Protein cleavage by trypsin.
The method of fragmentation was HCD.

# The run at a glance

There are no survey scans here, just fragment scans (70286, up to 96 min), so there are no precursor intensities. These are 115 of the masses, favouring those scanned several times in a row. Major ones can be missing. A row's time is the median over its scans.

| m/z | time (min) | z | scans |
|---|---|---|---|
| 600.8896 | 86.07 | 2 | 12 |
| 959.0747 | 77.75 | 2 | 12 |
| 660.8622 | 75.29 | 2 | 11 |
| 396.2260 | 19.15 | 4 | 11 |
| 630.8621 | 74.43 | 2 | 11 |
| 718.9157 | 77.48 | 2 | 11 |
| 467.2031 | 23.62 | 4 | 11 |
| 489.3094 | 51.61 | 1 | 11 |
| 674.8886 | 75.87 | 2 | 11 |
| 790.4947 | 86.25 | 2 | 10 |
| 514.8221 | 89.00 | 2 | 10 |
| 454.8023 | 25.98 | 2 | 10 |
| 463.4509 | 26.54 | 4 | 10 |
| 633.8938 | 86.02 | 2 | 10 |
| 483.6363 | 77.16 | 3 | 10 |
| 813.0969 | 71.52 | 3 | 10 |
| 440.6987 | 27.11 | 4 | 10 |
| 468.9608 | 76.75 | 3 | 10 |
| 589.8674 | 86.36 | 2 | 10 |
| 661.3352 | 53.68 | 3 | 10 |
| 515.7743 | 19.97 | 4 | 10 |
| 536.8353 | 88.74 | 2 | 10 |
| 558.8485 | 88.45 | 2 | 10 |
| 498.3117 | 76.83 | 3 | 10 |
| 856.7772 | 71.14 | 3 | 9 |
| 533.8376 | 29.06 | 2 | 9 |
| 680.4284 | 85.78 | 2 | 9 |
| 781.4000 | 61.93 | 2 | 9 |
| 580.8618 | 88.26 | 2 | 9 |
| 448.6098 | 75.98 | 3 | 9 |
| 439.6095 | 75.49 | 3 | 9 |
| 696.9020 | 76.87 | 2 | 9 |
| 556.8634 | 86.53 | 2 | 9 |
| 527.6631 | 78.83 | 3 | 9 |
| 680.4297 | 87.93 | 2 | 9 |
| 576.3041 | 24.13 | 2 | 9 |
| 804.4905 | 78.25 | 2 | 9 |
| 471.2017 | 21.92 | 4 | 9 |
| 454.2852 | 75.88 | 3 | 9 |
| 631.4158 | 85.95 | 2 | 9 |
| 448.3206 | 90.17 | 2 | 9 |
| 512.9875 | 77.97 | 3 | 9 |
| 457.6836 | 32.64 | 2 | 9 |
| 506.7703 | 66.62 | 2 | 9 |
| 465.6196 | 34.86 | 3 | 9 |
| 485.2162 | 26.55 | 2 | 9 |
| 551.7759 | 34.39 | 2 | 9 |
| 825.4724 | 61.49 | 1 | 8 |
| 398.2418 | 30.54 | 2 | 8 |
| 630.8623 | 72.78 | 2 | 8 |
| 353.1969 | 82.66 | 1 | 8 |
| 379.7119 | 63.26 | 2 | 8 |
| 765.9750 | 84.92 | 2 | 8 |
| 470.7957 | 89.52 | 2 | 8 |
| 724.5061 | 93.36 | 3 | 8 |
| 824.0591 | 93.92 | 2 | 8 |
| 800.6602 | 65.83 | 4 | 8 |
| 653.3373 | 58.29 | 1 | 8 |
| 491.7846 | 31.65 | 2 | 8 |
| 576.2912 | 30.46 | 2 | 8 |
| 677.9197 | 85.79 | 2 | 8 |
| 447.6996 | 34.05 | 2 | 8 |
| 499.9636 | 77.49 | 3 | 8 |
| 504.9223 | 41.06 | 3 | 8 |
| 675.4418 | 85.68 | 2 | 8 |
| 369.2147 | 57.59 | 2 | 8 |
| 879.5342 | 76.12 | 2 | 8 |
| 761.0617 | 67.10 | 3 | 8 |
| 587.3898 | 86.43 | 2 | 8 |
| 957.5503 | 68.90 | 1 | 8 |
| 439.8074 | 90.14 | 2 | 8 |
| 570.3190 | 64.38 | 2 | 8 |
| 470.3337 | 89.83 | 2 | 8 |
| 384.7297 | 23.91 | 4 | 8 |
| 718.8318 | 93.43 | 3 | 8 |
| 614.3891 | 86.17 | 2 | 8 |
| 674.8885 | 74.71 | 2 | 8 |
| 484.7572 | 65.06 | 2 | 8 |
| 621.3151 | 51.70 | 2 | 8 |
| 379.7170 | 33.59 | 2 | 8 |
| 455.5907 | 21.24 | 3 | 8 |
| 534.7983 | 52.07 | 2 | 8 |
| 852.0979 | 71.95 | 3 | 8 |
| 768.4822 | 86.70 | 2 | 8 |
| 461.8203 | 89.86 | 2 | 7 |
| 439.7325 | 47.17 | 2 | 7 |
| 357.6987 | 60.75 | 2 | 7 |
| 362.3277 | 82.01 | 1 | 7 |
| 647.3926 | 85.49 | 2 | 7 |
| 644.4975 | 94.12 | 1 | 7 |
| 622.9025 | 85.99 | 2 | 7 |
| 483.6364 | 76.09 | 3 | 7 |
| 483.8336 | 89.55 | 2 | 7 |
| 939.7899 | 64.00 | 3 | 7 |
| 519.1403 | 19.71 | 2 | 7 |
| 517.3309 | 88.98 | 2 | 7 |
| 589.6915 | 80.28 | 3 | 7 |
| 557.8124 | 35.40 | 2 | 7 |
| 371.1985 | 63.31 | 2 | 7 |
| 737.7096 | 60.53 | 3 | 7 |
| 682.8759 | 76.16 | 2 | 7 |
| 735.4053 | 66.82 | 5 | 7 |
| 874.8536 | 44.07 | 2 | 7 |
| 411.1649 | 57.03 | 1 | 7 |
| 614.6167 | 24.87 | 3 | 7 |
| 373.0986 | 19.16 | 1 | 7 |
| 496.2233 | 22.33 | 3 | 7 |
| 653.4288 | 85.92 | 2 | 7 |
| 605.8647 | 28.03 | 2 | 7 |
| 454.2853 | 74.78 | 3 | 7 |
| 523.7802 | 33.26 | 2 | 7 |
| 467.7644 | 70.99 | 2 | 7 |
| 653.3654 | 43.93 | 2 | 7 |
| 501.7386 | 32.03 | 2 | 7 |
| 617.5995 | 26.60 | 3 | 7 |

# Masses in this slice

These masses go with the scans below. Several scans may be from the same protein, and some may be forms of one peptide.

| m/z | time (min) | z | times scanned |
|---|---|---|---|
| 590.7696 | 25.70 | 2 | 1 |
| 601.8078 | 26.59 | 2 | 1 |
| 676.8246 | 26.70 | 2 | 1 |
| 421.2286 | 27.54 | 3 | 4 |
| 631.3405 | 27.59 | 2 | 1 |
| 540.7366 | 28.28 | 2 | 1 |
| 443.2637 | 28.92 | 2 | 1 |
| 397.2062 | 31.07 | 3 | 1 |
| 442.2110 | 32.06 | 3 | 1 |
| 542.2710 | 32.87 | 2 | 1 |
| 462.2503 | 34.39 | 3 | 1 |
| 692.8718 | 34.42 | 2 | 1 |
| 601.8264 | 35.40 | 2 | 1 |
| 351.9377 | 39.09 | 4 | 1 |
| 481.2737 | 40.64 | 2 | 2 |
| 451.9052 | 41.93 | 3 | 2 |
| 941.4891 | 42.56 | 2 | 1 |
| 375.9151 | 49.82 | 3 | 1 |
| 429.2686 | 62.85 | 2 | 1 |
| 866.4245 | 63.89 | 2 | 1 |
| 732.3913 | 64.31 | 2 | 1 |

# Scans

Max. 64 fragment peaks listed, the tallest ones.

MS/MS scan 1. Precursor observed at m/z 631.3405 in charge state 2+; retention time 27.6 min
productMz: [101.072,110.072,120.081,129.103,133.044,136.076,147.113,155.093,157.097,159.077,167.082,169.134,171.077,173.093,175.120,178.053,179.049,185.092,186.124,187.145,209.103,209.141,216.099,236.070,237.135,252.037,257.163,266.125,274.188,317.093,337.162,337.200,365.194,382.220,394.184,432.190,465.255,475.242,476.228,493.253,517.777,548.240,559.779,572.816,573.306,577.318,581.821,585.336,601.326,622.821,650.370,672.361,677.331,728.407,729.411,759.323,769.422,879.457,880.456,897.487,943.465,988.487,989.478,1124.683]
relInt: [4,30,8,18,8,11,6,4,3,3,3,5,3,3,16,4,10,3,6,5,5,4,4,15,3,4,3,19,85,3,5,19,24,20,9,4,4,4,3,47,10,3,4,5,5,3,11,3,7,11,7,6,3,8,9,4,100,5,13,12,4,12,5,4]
Annotation:
175.120,y1 +R
274.188,y2 +V
585.336,y5 +PVD
769.422,y7 +PS
897.487,y8 +Q
517.777,y9^2 +H
157.097,b2 +VG
365.194,b4 +AH
493.253,b5 +Q
677.331,b7 +PS
988.487,b10 +PVD
257.163,y2-17
880.456,y8-17
475.242,b5-18
476.228,b5-17
129.103,a2
337.200,a4
465.255,a5
622.821,parent-17^2
167.082,internal PS-18
185.092,internal PS
209.103,internal AH
266.125,internal HQ
337.162,internal AHQ
394.184,internal GAHQ
101.072,imm(Q)
110.072,imm(H)
Peptide call: VGAHQPSPVDVR
How sure: near certain, 99%
Also possible: n/a

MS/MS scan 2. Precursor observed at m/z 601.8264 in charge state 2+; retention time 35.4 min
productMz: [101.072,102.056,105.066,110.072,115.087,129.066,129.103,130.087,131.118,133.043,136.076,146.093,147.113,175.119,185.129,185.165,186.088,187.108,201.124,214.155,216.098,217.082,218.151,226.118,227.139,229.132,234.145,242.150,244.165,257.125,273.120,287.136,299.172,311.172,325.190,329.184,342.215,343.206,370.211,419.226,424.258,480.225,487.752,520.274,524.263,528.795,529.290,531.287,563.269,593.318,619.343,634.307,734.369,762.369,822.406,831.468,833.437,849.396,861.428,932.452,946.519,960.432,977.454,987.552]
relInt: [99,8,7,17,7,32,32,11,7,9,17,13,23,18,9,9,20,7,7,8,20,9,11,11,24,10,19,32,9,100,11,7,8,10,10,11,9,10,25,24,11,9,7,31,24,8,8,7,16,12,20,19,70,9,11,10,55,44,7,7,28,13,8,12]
Annotation:
147.113,y1 +K
234.145,y2 +S
419.226,y4 +GQ
520.274,y5 +T
619.343,y6 +V
734.369,y7 +D
833.437,y8 +V
946.519,y9 +L
129.066,b2 +AG
257.125,b3 +Q
370.211,b4 +L
129.103,y1-18
130.087,y1-17
101.072,a2
229.132,a3
342.215,a4
186.088,internal GQ
201.124,internal VT
214.155,internal QL-28
216.098,internal QS
242.150,internal QL
273.120,internal GQS
287.136,internal TGQ
299.172,internal GQL
Peptide call: AGQLVDVTGQSK
How sure: near certain, 99%
Also possible: n/a

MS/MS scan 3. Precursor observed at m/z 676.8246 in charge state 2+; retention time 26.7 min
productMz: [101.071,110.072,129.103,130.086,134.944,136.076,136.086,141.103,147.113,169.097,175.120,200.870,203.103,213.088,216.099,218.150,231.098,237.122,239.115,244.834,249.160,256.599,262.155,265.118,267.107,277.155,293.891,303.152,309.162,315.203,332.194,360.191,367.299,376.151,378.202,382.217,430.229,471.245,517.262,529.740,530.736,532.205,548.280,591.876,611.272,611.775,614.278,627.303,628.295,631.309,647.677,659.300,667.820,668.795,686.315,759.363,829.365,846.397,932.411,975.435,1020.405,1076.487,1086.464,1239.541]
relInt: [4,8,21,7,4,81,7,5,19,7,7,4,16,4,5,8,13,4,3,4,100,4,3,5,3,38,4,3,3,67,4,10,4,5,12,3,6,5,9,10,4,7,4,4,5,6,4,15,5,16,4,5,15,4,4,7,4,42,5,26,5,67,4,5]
Annotation:
147.113,y1 +K
218.150,y2 +A
315.203,y3 +P
430.229,y4 +D
517.262,y5 +S
631.309,y6 +N
759.363,y7 +Q
846.397,y8 +S
975.435,y9 +E
1076.487,y10 +T
1239.541,y11 +Y
277.155,b2 +LY
378.202,b3 +T
129.103,y1-18
130.086,y1-17
614.278,y6-17
829.365,y8-17
529.740,y10-18^2
611.272,y11-18^2
360.191,b3-18
249.160,a2
667.820,parent-18^2
141.103,internal PA-28
169.097,internal PA
203.103,internal TE-28
213.088,internal DP
216.099,internal SQ
231.098,internal TE
237.122,internal YT-28
265.118,internal YT
101.071,imm(Q)
136.076,imm(Y)
611.775,y11-18^2 isotope
Peptide call: LYTESQNSDPAK
How sure: near certain, 99%
Also possible: n/a

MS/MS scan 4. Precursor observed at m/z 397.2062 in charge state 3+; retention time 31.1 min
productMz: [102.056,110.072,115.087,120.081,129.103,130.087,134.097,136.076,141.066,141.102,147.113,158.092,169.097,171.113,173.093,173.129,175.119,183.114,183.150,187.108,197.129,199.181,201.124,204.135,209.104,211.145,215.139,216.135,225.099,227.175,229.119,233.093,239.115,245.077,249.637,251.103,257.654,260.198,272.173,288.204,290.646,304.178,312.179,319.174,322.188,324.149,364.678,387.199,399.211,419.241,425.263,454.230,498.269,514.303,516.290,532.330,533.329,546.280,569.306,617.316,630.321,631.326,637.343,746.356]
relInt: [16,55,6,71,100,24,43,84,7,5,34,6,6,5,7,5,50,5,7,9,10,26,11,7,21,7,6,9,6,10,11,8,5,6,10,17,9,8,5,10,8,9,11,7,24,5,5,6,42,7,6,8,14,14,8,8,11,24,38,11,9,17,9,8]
Annotation:
175.119,y1 +R
312.179,y2 +H
399.211,y3 +S
546.280,y4 +F
617.316,y5 +A
746.356,y6 +E
216.135,b2 +SK
158.092,y1-17
364.678,y6-18^2
387.199,b7-18^2
102.056,imm(E)
110.072,imm(H)
120.081,imm(F)
Peptide call: SKLDEAFSHR
How sure: near certain, 98%
Also possible: n/a

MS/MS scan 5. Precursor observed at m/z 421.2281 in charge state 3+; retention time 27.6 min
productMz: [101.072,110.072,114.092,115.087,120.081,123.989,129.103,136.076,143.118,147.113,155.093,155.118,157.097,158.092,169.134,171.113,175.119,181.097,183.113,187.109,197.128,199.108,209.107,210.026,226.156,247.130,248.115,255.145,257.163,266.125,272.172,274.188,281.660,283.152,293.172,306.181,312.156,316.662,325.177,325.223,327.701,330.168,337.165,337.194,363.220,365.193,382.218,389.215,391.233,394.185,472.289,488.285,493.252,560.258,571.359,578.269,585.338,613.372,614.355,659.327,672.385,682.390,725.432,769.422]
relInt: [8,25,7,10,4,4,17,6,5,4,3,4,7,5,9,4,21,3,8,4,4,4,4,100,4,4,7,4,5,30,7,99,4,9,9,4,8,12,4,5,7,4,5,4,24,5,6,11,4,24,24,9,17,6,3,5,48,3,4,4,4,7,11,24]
Same neutral mass as scan 1, at another charge and at about the same time. Shared peaks include scan 1's b2, b4, b5, y1, y2, y5 and y7.
Annotation:
175.119,y1 +R
274.188,y2 +V
389.215,y3 +D
488.285,y4 +V
585.338,y5 +P
293.172,y5^2
769.422,y7 +PS
157.097,b2 +VG
365.193,b4 +AH
493.252,b5 +Q
247.130,b5^2
158.092,y1-17
257.163,y2-17
659.327,b7-18
330.168,b7-18^2
129.103,a2
169.134,internal PV-28
197.128,internal PV
266.125,internal HQ
312.156,internal PVD
337.165,internal AHQ
394.185,internal GAHQ
101.072,imm(Q)
110.072,imm(H)
Peptide call: VGAHQPSPVDVR
How sure: near certain, 99%
Also possible: n/a

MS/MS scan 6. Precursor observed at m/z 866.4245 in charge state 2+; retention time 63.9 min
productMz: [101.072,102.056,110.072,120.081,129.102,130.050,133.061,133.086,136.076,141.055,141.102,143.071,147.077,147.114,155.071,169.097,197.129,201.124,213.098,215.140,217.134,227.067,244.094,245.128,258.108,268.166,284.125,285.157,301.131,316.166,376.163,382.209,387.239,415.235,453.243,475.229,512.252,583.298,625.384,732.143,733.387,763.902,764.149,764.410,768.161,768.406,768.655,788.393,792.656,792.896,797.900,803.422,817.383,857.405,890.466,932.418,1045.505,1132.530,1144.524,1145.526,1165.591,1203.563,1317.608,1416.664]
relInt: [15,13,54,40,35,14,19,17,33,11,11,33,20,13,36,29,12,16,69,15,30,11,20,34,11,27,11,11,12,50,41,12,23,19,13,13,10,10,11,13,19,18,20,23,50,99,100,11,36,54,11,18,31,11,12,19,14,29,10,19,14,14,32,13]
Annotation:
213.098,y2 +HG
376.163,y3 +Y
475.229,y4 +V
817.383,y8
932.418,y9 +D
1045.505,y10 +I
1132.530,y11 +S
1203.563,y12 +A
1317.608,y13 +N
1416.664,y14 +V
792.896,y16^2 +PA
245.128,b2 +FP
316.166,b3 +A
415.235,b4 +V
1144.524,b12
512.252,b5-17
217.134,a2
387.239,a4
857.405,parent-18^2
141.102,internal PA-28
169.097,internal PA
201.124,internal SI
268.166,internal PAV
285.157,internal AVN
301.131,internal YH
382.209,internal PAVN
453.243,internal PAVNA
110.072,imm(H)
120.081,imm(F)
136.076,imm(Y)
Peptide call: FPAVNASIDGGDIVYHG
How sure: near certain, 99%
Also possible: n/a

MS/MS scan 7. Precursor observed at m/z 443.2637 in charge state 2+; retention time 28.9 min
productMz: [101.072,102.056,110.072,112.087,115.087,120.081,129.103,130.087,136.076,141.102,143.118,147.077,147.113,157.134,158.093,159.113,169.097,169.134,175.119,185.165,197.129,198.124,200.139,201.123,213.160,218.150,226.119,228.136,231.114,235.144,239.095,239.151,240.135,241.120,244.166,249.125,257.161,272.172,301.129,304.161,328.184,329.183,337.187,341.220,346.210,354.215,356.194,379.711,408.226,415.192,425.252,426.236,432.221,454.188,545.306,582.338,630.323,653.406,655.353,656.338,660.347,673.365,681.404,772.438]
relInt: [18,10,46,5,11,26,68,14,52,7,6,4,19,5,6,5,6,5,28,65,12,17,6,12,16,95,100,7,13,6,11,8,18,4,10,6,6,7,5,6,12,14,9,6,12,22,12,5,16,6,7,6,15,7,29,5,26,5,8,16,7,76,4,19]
Annotation:
175.119,y1 +R
304.161,y2 +E
432.221,y3 +Q
545.306,y4 +I
673.365,y5 +Q
337.187,y5^2
772.438,y6 +V
213.160,b2 +IV
341.220,b3 +Q
158.093,y1-17
415.192,y3-17
655.353,y5-18
656.338,y5-17
328.184,y5-18^2
185.165,a2
101.072,imm(Q)
102.056,imm(E)
112.087,imm(R-17)
Peptide call: IVQIQER
How sure: near certain, 99%
Also possible: n/a

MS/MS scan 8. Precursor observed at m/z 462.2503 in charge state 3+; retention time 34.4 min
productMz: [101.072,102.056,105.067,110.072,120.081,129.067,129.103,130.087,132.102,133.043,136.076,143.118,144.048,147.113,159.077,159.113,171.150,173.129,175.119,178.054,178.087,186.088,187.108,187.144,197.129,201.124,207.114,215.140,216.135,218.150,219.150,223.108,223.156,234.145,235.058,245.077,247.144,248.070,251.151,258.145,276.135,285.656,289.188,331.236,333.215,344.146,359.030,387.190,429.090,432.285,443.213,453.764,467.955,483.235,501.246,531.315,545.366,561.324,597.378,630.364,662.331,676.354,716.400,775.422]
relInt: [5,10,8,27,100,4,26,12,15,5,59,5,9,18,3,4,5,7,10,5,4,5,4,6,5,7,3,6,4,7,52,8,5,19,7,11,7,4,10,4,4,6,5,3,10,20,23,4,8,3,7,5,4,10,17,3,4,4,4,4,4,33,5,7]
Annotation:
147.113,y1 +K
218.150,y2 +A
289.188,y3 +A
531.315,y5 +EI
716.400,y7 +GQ
251.151,b2 +HL
501.246,b4 +YS
129.103,y1-18
130.087,y1-17
201.124,y2-17
483.235,b4-18
223.156,a2
101.072,imm(Q)
102.056,imm(E)
110.072,imm(H)
136.076,imm(Y)
Peptide call: HLYSPAGQEIAAK
How sure: near certain, 99%
Also possible: n/a

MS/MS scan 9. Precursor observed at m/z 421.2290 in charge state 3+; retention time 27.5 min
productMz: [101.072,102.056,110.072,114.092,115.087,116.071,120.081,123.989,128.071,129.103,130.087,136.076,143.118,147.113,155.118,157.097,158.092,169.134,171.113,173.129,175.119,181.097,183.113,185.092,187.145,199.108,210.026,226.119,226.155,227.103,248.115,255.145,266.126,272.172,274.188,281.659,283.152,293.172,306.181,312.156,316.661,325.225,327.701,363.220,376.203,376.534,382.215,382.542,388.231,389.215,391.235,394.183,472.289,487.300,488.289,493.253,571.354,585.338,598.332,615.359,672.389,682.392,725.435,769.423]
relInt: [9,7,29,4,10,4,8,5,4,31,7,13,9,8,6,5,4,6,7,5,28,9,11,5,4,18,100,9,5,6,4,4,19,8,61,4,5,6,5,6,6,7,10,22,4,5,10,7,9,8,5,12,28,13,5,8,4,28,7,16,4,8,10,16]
Same neutral mass as scan 1, in a different charge state and at about the same time. Recurring here: that scan's b2, b5, y1, y2, y5 and y7.
Annotation:
175.119,y1 +R
274.188,y2 +V
389.215,y3 +D
585.338,y5 +PV
293.172,y5^2
769.423,y7 +PS
157.097,b2 +VG
493.253,b5 +AHQ
158.092,y1-17
129.103,a2
266.126,internal GAH
312.156,internal PVD
394.183,internal GAHQ
101.072,imm(Q)
110.072,imm(H)
Peptide call: VGAHQPSPVDVR
How sure: near certain, 99%
Also possible: n/a

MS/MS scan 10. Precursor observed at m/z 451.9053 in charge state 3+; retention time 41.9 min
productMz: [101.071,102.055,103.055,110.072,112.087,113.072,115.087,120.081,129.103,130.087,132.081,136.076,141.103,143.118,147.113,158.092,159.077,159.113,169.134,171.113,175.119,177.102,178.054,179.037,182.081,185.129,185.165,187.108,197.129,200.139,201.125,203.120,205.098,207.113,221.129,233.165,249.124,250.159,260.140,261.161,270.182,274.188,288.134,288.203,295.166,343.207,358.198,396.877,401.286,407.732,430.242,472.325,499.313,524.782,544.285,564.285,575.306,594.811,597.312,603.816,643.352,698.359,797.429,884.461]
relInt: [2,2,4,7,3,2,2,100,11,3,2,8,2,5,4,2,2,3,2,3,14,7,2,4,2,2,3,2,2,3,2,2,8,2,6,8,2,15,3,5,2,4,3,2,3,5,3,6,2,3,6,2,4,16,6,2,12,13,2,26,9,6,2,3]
Annotation:
175.119,y1 +R
343.207,y3 +PA
499.313,y4 +R
250.159,y4^2
358.198,y6^2 +TD
407.732,y7^2 +V
524.782,y9^2 +FS
575.306,y10^2 +T
603.816,y11^2 +G
205.098,b2 +FG
158.092,y1-17
597.312,y5-17
698.359,y6-17
797.429,y7-17
884.461,y8-17
594.811,y11-18^2
288.134,b3-18
177.102,a2
159.077,internal GT
159.113,internal SV-28
187.108,internal SV
201.125,internal VT
221.129,internal TF-28
249.124,internal TF
112.087,imm(R-17)
120.081,imm(F)
Peptide call: FGTFSVTDRPAR
How sure: near certain, 99%
Also possible: n/a

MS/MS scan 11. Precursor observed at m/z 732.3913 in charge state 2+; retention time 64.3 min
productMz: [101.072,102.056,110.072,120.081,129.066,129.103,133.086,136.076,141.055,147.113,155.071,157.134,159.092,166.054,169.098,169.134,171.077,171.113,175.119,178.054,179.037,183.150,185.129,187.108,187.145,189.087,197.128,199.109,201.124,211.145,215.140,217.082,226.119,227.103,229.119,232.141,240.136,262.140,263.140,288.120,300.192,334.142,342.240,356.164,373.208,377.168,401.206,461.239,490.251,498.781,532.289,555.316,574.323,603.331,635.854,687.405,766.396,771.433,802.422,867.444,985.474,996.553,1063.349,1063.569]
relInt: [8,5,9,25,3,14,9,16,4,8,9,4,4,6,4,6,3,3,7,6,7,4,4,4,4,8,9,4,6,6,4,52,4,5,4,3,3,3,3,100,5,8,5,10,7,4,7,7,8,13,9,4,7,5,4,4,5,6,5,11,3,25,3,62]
Annotation:
147.113,y1 +K
262.140,y2 +D
377.168,y3 +D
490.251,y4 +I
603.331,y5 +I
766.396,y6 +Y
867.444,y7 +T
1063.569,y9 +PV
532.289,y9^2
217.082,b2 +SE
288.120,b3 +A
401.206,b4 +L
129.103,y1-18
189.087,a2
373.208,a4
157.134,internal AL-28
169.134,internal PV-28
183.150,internal LP-28
185.129,internal AL
197.128,internal PV
201.124,internal VT
211.145,internal LP
229.119,internal ID
461.239,internal PVTY
574.323,internal PVTYI
687.405,internal PVTYII
102.056,imm(E)
136.076,imm(Y)
Peptide call: SEALPVTYIIDDK
How sure: near certain, 99%
Also possible: n/a

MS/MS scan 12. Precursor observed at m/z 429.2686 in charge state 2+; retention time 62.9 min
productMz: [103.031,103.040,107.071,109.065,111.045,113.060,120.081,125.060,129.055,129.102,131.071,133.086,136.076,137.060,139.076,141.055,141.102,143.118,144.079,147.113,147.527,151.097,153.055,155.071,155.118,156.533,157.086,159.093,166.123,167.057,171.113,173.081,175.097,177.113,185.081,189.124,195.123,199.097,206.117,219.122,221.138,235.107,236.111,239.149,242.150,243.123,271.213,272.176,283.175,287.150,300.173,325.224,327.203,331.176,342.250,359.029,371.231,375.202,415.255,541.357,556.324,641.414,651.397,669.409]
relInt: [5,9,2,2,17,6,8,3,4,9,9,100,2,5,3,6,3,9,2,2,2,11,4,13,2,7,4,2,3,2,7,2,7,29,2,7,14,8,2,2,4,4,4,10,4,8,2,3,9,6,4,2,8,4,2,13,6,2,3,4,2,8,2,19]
Annotation: no assignments
Peptide call: not identified

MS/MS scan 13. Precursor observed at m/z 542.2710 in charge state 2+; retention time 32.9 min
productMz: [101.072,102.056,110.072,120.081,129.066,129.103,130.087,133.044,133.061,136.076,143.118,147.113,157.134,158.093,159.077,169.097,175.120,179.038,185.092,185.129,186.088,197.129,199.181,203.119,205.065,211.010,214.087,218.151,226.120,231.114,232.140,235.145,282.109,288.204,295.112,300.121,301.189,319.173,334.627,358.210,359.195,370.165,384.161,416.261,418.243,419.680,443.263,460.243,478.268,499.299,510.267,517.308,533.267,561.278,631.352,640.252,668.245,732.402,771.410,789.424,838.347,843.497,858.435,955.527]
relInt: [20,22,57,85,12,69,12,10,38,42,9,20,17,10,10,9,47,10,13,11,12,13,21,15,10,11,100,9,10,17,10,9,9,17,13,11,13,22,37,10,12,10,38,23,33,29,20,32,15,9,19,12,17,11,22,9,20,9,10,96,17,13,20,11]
Annotation:
175.120,y1 +R
232.140,y2 +G
319.173,y3 +S
418.243,y4 +V
517.308,y5 +V
631.352,y6 +N
732.402,y7 +T
789.424,y8 +G
295.112,b2 +FM(ox)
158.093,y1-17
499.299,y5-18
771.410,y8-18
231.114,b2-64
510.267,parent-64^2
533.267,parent-18^2
120.081,imm(F)
Peptide call: FM(ox)GTNVVSGR
How sure: near certain, 99%
Also possible: n/a

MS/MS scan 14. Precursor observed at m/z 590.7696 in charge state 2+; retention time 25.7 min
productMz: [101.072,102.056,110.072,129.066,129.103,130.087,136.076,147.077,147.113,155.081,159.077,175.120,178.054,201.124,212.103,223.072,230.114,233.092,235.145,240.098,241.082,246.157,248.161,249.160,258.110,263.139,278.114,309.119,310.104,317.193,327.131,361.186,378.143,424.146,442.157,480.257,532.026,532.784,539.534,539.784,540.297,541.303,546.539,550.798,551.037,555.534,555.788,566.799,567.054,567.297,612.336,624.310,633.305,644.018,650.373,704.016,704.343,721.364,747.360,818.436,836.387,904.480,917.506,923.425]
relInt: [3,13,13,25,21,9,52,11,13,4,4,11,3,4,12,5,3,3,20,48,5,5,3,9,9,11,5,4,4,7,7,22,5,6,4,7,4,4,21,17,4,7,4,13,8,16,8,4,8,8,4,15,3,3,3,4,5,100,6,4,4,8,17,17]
Annotation:
175.120,y1 +R
246.157,y2 +A
317.193,y3 +A
480.257,y4 +Y
624.310,y6 +GS
721.364,y7 +P
361.186,y7^2
836.387,y8 +D
923.425,y9 +S
258.110,b2 +EQ
704.343,y7-17
240.098,b2-18
241.082,b2-17
327.131,b3-18
442.157,b4-18
102.056,a1
230.114,a2
155.081,internal PG
101.072,imm(Q)
136.076,imm(Y)
Peptide call: EQSDPGSYAAR
How sure: near certain, 99%
Also possible: n/a

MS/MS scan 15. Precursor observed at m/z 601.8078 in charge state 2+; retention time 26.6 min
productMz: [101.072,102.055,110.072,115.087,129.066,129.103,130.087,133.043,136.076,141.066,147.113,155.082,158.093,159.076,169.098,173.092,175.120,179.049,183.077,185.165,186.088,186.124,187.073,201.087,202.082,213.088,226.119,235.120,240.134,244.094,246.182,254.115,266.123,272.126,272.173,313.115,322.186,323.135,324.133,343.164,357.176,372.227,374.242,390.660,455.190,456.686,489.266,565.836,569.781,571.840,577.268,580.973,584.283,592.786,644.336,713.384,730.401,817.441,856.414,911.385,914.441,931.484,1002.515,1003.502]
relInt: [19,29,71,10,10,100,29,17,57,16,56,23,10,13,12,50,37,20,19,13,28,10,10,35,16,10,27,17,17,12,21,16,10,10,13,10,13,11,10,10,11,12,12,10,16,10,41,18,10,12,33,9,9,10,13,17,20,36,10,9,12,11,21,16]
Annotation:
147.113,y1 +K
246.182,y2 +V
374.242,y3 +Q
489.266,y4 +D
730.401,y6 +QI
817.441,y7 +S
931.484,y8 +N
1002.515,y9 +A
201.087,b2 +EA
272.126,b3 +A
129.103,y1-18
130.087,y1-17
713.384,y6-17
914.441,y8-17
183.077,b2-18
254.115,b3-18
455.190,b5-18
102.055,a1
173.092,a2
357.176,internal QID
101.072,imm(Q)
Peptide call: EAANSQIDQVK
How sure: near certain, 99%
Also possible: n/a

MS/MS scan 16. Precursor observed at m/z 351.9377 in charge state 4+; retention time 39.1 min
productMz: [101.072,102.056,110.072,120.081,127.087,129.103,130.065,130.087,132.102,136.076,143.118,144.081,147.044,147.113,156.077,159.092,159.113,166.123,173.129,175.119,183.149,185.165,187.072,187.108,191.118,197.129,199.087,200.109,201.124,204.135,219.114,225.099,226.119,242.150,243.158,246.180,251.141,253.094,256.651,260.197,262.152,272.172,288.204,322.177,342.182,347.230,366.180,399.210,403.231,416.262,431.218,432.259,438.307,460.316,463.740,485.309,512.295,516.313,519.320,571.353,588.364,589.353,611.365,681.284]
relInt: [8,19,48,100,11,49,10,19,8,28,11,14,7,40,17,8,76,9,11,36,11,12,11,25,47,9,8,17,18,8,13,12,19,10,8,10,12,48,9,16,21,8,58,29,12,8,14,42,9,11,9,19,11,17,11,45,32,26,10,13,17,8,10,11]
Annotation:
175.119,y1 +R
262.152,y2 +S
399.210,y3 +H
200.109,y3^2
512.295,y4 +L
256.651,y4^2
611.365,y5 +V
463.740,y8^2 +GEE
431.218,y11^3 +DHL
366.180,b3 +LDH
201.124,a2
102.056,imm(E)
110.072,imm(H)
Peptide call: LDHLGEEVLHSR
How sure: near certain, 99%
Also possible: n/a

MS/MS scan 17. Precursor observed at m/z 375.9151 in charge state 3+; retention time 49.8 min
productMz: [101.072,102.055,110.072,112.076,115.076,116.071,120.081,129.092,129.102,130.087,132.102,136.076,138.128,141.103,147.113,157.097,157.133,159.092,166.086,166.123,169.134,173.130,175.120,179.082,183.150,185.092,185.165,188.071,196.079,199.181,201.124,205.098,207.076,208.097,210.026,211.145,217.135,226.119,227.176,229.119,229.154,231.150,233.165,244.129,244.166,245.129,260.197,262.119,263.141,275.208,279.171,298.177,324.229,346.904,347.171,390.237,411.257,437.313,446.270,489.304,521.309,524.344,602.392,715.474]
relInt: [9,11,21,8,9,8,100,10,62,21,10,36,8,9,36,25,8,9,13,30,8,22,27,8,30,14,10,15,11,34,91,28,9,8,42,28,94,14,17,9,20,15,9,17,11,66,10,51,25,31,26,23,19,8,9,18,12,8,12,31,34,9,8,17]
Annotation:
147.113,y1 +K
275.208,y2 +K
390.237,y3 +D
489.304,y4 +V
602.392,y5 +L
715.474,y6 +L
346.904,y9^3 +PLI
185.092,b2 +SP
298.177,b3 +L
411.257,b4 +I
524.344,b5 +L
129.102,y1-18
130.087,y1-17
157.097,a2
Peptide call: SPLILLVDKK
How sure: likely, 75%
Also possible: SPLLLLVDKK - long shot, 20%

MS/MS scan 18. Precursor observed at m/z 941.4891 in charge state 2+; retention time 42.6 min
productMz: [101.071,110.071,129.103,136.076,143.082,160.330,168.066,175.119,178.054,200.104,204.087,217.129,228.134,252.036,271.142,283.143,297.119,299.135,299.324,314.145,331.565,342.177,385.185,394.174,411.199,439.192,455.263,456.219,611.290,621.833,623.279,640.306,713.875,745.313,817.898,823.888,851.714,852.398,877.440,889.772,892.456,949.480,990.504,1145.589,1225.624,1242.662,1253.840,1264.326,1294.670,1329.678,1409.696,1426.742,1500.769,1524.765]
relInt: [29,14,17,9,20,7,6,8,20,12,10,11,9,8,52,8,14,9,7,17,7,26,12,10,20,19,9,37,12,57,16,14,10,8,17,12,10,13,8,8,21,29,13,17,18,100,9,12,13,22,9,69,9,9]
Annotation:
611.290,y6
892.456,y9 +PAL
949.480,y10 +G
1145.589,y12 +PV
1242.662,y13 +P
621.833,y13^2
1329.678,y14 +S
1426.742,y15 +P
713.875,y15^2
143.082,b2 +AA
271.142,b3 +Q
342.177,b4 +A
456.219,b5 +N
640.306,b7 +PS
990.504,b11
1225.624,y13-17
1409.696,y15-17
439.192,b5-17
623.279,b7-17
200.104,internal AQ
299.135,internal NPS
314.145,internal QAN
385.185,internal AQAN
411.199,internal QANP
101.071,imm(Q)
110.071,imm(H)
Peptide call: AAQANPSPPVGPALGQHGVN
How sure: near certain, 99%
Also possible: n/a

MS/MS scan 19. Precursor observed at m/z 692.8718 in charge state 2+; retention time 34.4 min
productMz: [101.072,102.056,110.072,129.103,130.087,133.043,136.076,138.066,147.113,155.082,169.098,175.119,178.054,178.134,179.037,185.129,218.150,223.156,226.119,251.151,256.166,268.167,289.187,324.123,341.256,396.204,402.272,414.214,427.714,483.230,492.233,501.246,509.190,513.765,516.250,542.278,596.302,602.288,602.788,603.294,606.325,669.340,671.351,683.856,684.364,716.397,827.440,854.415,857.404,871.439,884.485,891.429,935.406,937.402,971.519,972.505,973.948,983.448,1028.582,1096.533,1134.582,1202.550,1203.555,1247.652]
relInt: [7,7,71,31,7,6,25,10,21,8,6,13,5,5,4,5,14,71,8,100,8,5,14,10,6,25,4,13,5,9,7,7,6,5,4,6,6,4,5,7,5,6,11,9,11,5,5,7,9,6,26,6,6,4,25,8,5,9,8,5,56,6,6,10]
Same neutral mass as scan 8, at another charge and at about the same time. Recurring here: scan 8's b2, b4, y1, y2, y3 and y7.
Annotation:
147.113,y1 +K
218.150,y2 +A
289.187,y3 +A
402.272,y4 +I
716.397,y7 +GQE
884.485,y9 +PA
971.519,y10 +S
1134.582,y11 +Y
251.151,b2 +HL
414.214,b3 +Y
501.246,b4 +S
669.340,b6 +PA
854.415,b8 +GQ
427.714,b8^2
492.233,b9^2 +E
129.103,y1-18
130.087,y1-17
396.204,b3-18
223.156,a2
683.856,parent-18^2
169.098,internal PA
185.129,internal IA
226.119,internal PAG
256.166,internal IAA
596.302,internal PAGQEI
101.072,imm(Q)
102.056,imm(E)
110.072,imm(H)
136.076,imm(Y)
Peptide call: HLYSPAGQEIAAK
How sure: near certain, 99%
Also possible: n/a

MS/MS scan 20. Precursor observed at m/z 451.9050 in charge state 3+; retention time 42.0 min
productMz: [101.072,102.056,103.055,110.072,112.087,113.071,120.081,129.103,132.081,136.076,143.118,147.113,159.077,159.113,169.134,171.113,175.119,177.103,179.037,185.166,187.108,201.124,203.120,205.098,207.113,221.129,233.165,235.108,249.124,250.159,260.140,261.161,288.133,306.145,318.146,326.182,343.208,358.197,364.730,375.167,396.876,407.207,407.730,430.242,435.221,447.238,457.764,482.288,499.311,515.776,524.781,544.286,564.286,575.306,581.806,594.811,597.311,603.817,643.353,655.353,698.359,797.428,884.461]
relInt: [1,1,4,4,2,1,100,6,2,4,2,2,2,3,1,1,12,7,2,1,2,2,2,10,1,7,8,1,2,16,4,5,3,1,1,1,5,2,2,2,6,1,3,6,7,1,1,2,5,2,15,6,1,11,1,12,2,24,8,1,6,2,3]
The same precursor as scan 10 and at about the same time. The peaks in common include scan 10's y3, y4, y4^2, y6^2, y7^2, y9^2, y10^2 and y11^2.
Annotation:
175.119,y1 +R
343.208,y3 +PA
499.311,y4 +R
250.159,y4^2
358.197,y6^2 +TD
407.730,y7^2 +V
524.781,y9^2 +FS
575.306,y10^2 +T
603.817,y11^2 +G
205.098,b2 +FG
306.145,b3 +T
326.182,y3-17
482.288,y4-17
597.311,y5-17
698.359,y6-17
797.428,y7-17
884.461,y8-17
515.776,y9-18^2
594.811,y11-18^2
288.133,b3-18
177.103,a2
159.077,internal GT
159.113,internal SV-28
187.108,internal SV
201.124,internal VT
207.113,internal FS-28
221.129,internal TF-28
235.108,internal FS
249.124,internal TF
112.087,imm(R-17)
120.081,imm(F)
Peptide call: FGTFSVTDRPAR
How sure: near certain, 99%
Also possible: n/a

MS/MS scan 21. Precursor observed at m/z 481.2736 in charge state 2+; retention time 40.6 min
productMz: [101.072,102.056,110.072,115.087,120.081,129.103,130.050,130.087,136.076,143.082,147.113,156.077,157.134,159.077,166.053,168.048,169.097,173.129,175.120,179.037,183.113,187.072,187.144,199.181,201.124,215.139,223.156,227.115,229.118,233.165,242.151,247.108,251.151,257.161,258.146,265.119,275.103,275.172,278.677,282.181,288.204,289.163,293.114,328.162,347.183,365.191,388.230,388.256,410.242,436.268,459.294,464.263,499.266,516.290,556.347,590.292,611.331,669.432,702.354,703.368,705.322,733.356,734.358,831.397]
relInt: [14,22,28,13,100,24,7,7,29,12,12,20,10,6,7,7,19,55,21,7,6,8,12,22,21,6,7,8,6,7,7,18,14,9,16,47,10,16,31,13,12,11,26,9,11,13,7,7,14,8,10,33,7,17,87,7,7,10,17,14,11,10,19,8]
Annotation:
147.113,y1 +K
275.172,y2 +Q
388.256,y3 +I
459.294,y4 +A
556.347,y5 +P
278.677,y5^2
669.432,y6 +I
293.114,b2 +EY
129.103,y1-18
130.087,y1-17
257.161,y2-18
258.146,y2-17
275.103,b2-18
102.056,a1
265.119,a2
282.181,internal IPA
410.242,internal PAIQ
101.072,imm(Q)
136.076,imm(Y)
Peptide call: EYIPAIQK
How sure: near certain, 99%
Also possible: n/a

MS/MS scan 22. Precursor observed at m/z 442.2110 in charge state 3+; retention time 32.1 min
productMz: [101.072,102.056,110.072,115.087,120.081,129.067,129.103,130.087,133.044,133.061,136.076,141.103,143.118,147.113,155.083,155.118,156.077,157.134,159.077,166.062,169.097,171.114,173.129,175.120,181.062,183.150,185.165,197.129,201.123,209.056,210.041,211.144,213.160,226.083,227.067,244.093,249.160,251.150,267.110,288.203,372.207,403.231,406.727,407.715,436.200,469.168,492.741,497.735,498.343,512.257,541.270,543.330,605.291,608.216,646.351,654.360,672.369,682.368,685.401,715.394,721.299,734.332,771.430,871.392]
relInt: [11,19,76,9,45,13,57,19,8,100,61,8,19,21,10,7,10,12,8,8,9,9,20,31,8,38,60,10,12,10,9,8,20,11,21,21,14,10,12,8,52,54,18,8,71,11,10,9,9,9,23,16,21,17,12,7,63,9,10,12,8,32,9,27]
Annotation:
403.231,y3 +LRD
605.291,y5 +SD
734.332,y6 +E
871.392,y7 +H
436.200,y7^2
492.741,y8^2 +I
541.270,y9^2 +P
244.093,b2 +DQ
226.083,b2-18
227.067,b2-17
469.168,internal HESD
101.072,imm(Q)
102.056,imm(E)
110.072,imm(H)
Peptide call: DQPIHESDLRD
How sure: near certain, 99%
Also possible: n/a

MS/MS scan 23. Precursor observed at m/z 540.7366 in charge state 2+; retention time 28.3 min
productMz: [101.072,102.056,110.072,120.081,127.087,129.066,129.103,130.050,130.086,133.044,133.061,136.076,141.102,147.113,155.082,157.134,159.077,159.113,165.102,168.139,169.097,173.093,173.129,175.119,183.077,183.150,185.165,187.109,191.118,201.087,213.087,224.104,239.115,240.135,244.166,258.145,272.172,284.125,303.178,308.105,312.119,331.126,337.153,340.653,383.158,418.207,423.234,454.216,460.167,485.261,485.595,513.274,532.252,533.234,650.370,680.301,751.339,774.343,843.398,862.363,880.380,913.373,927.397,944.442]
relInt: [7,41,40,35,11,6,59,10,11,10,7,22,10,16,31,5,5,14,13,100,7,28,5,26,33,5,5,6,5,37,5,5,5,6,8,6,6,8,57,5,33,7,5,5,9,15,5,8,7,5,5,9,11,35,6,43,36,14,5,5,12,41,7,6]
Annotation:
175.119,y1 +R
303.178,y2 +Q
418.207,y3 +D
533.234,y4 +D
680.301,y5 +F
340.653,y5^2
751.339,y6 +A
880.380,y7 +E
201.087,b2 +EA
862.363,y7-18
183.077,b2-18
312.119,b3-18
383.158,b4-18
102.056,a1
173.093,a2
101.072,imm(Q)
120.081,imm(F)
Peptide call: EAEAFDDQR
How sure: near certain, 99%
Also possible: n/a

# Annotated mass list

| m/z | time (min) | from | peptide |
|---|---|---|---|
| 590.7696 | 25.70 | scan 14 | EQSDPGSYAAR |
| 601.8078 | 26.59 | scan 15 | EAANSQIDQVK |
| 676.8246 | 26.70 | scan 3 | LYTESQNSDPAK |
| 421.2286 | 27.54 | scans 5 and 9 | VGAHQPSPVDVR |
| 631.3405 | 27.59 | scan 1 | VGAHQPSPVDVR |
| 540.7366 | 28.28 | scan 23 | EAEAFDDQR |
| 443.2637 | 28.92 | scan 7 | IVQIQER |
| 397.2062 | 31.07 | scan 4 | SKLDEAFSHR |
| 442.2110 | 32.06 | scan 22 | DQPIHESDLRD |
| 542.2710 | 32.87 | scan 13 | FM(ox)GTNVVSGR |
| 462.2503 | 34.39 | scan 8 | HLYSPAGQEIAAK |
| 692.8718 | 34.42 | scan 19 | HLYSPAGQEIAAK |
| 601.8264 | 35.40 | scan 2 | AGQLVDVTGQSK |
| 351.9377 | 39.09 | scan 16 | LDHLGEEVLHSR |
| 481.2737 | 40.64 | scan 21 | EYIPAIQK |
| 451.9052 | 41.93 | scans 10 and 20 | FGTFSVTDRPAR |
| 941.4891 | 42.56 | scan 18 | AAQANPSPPVGPALGQHGVN |
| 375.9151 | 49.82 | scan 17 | SPLILLVDKK (I or L uncertain) |
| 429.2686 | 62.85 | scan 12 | unlabelled |
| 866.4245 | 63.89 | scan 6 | FPAVNASIDGGDIVYHG |
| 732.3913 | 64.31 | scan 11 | SEALPVTYIIDDK |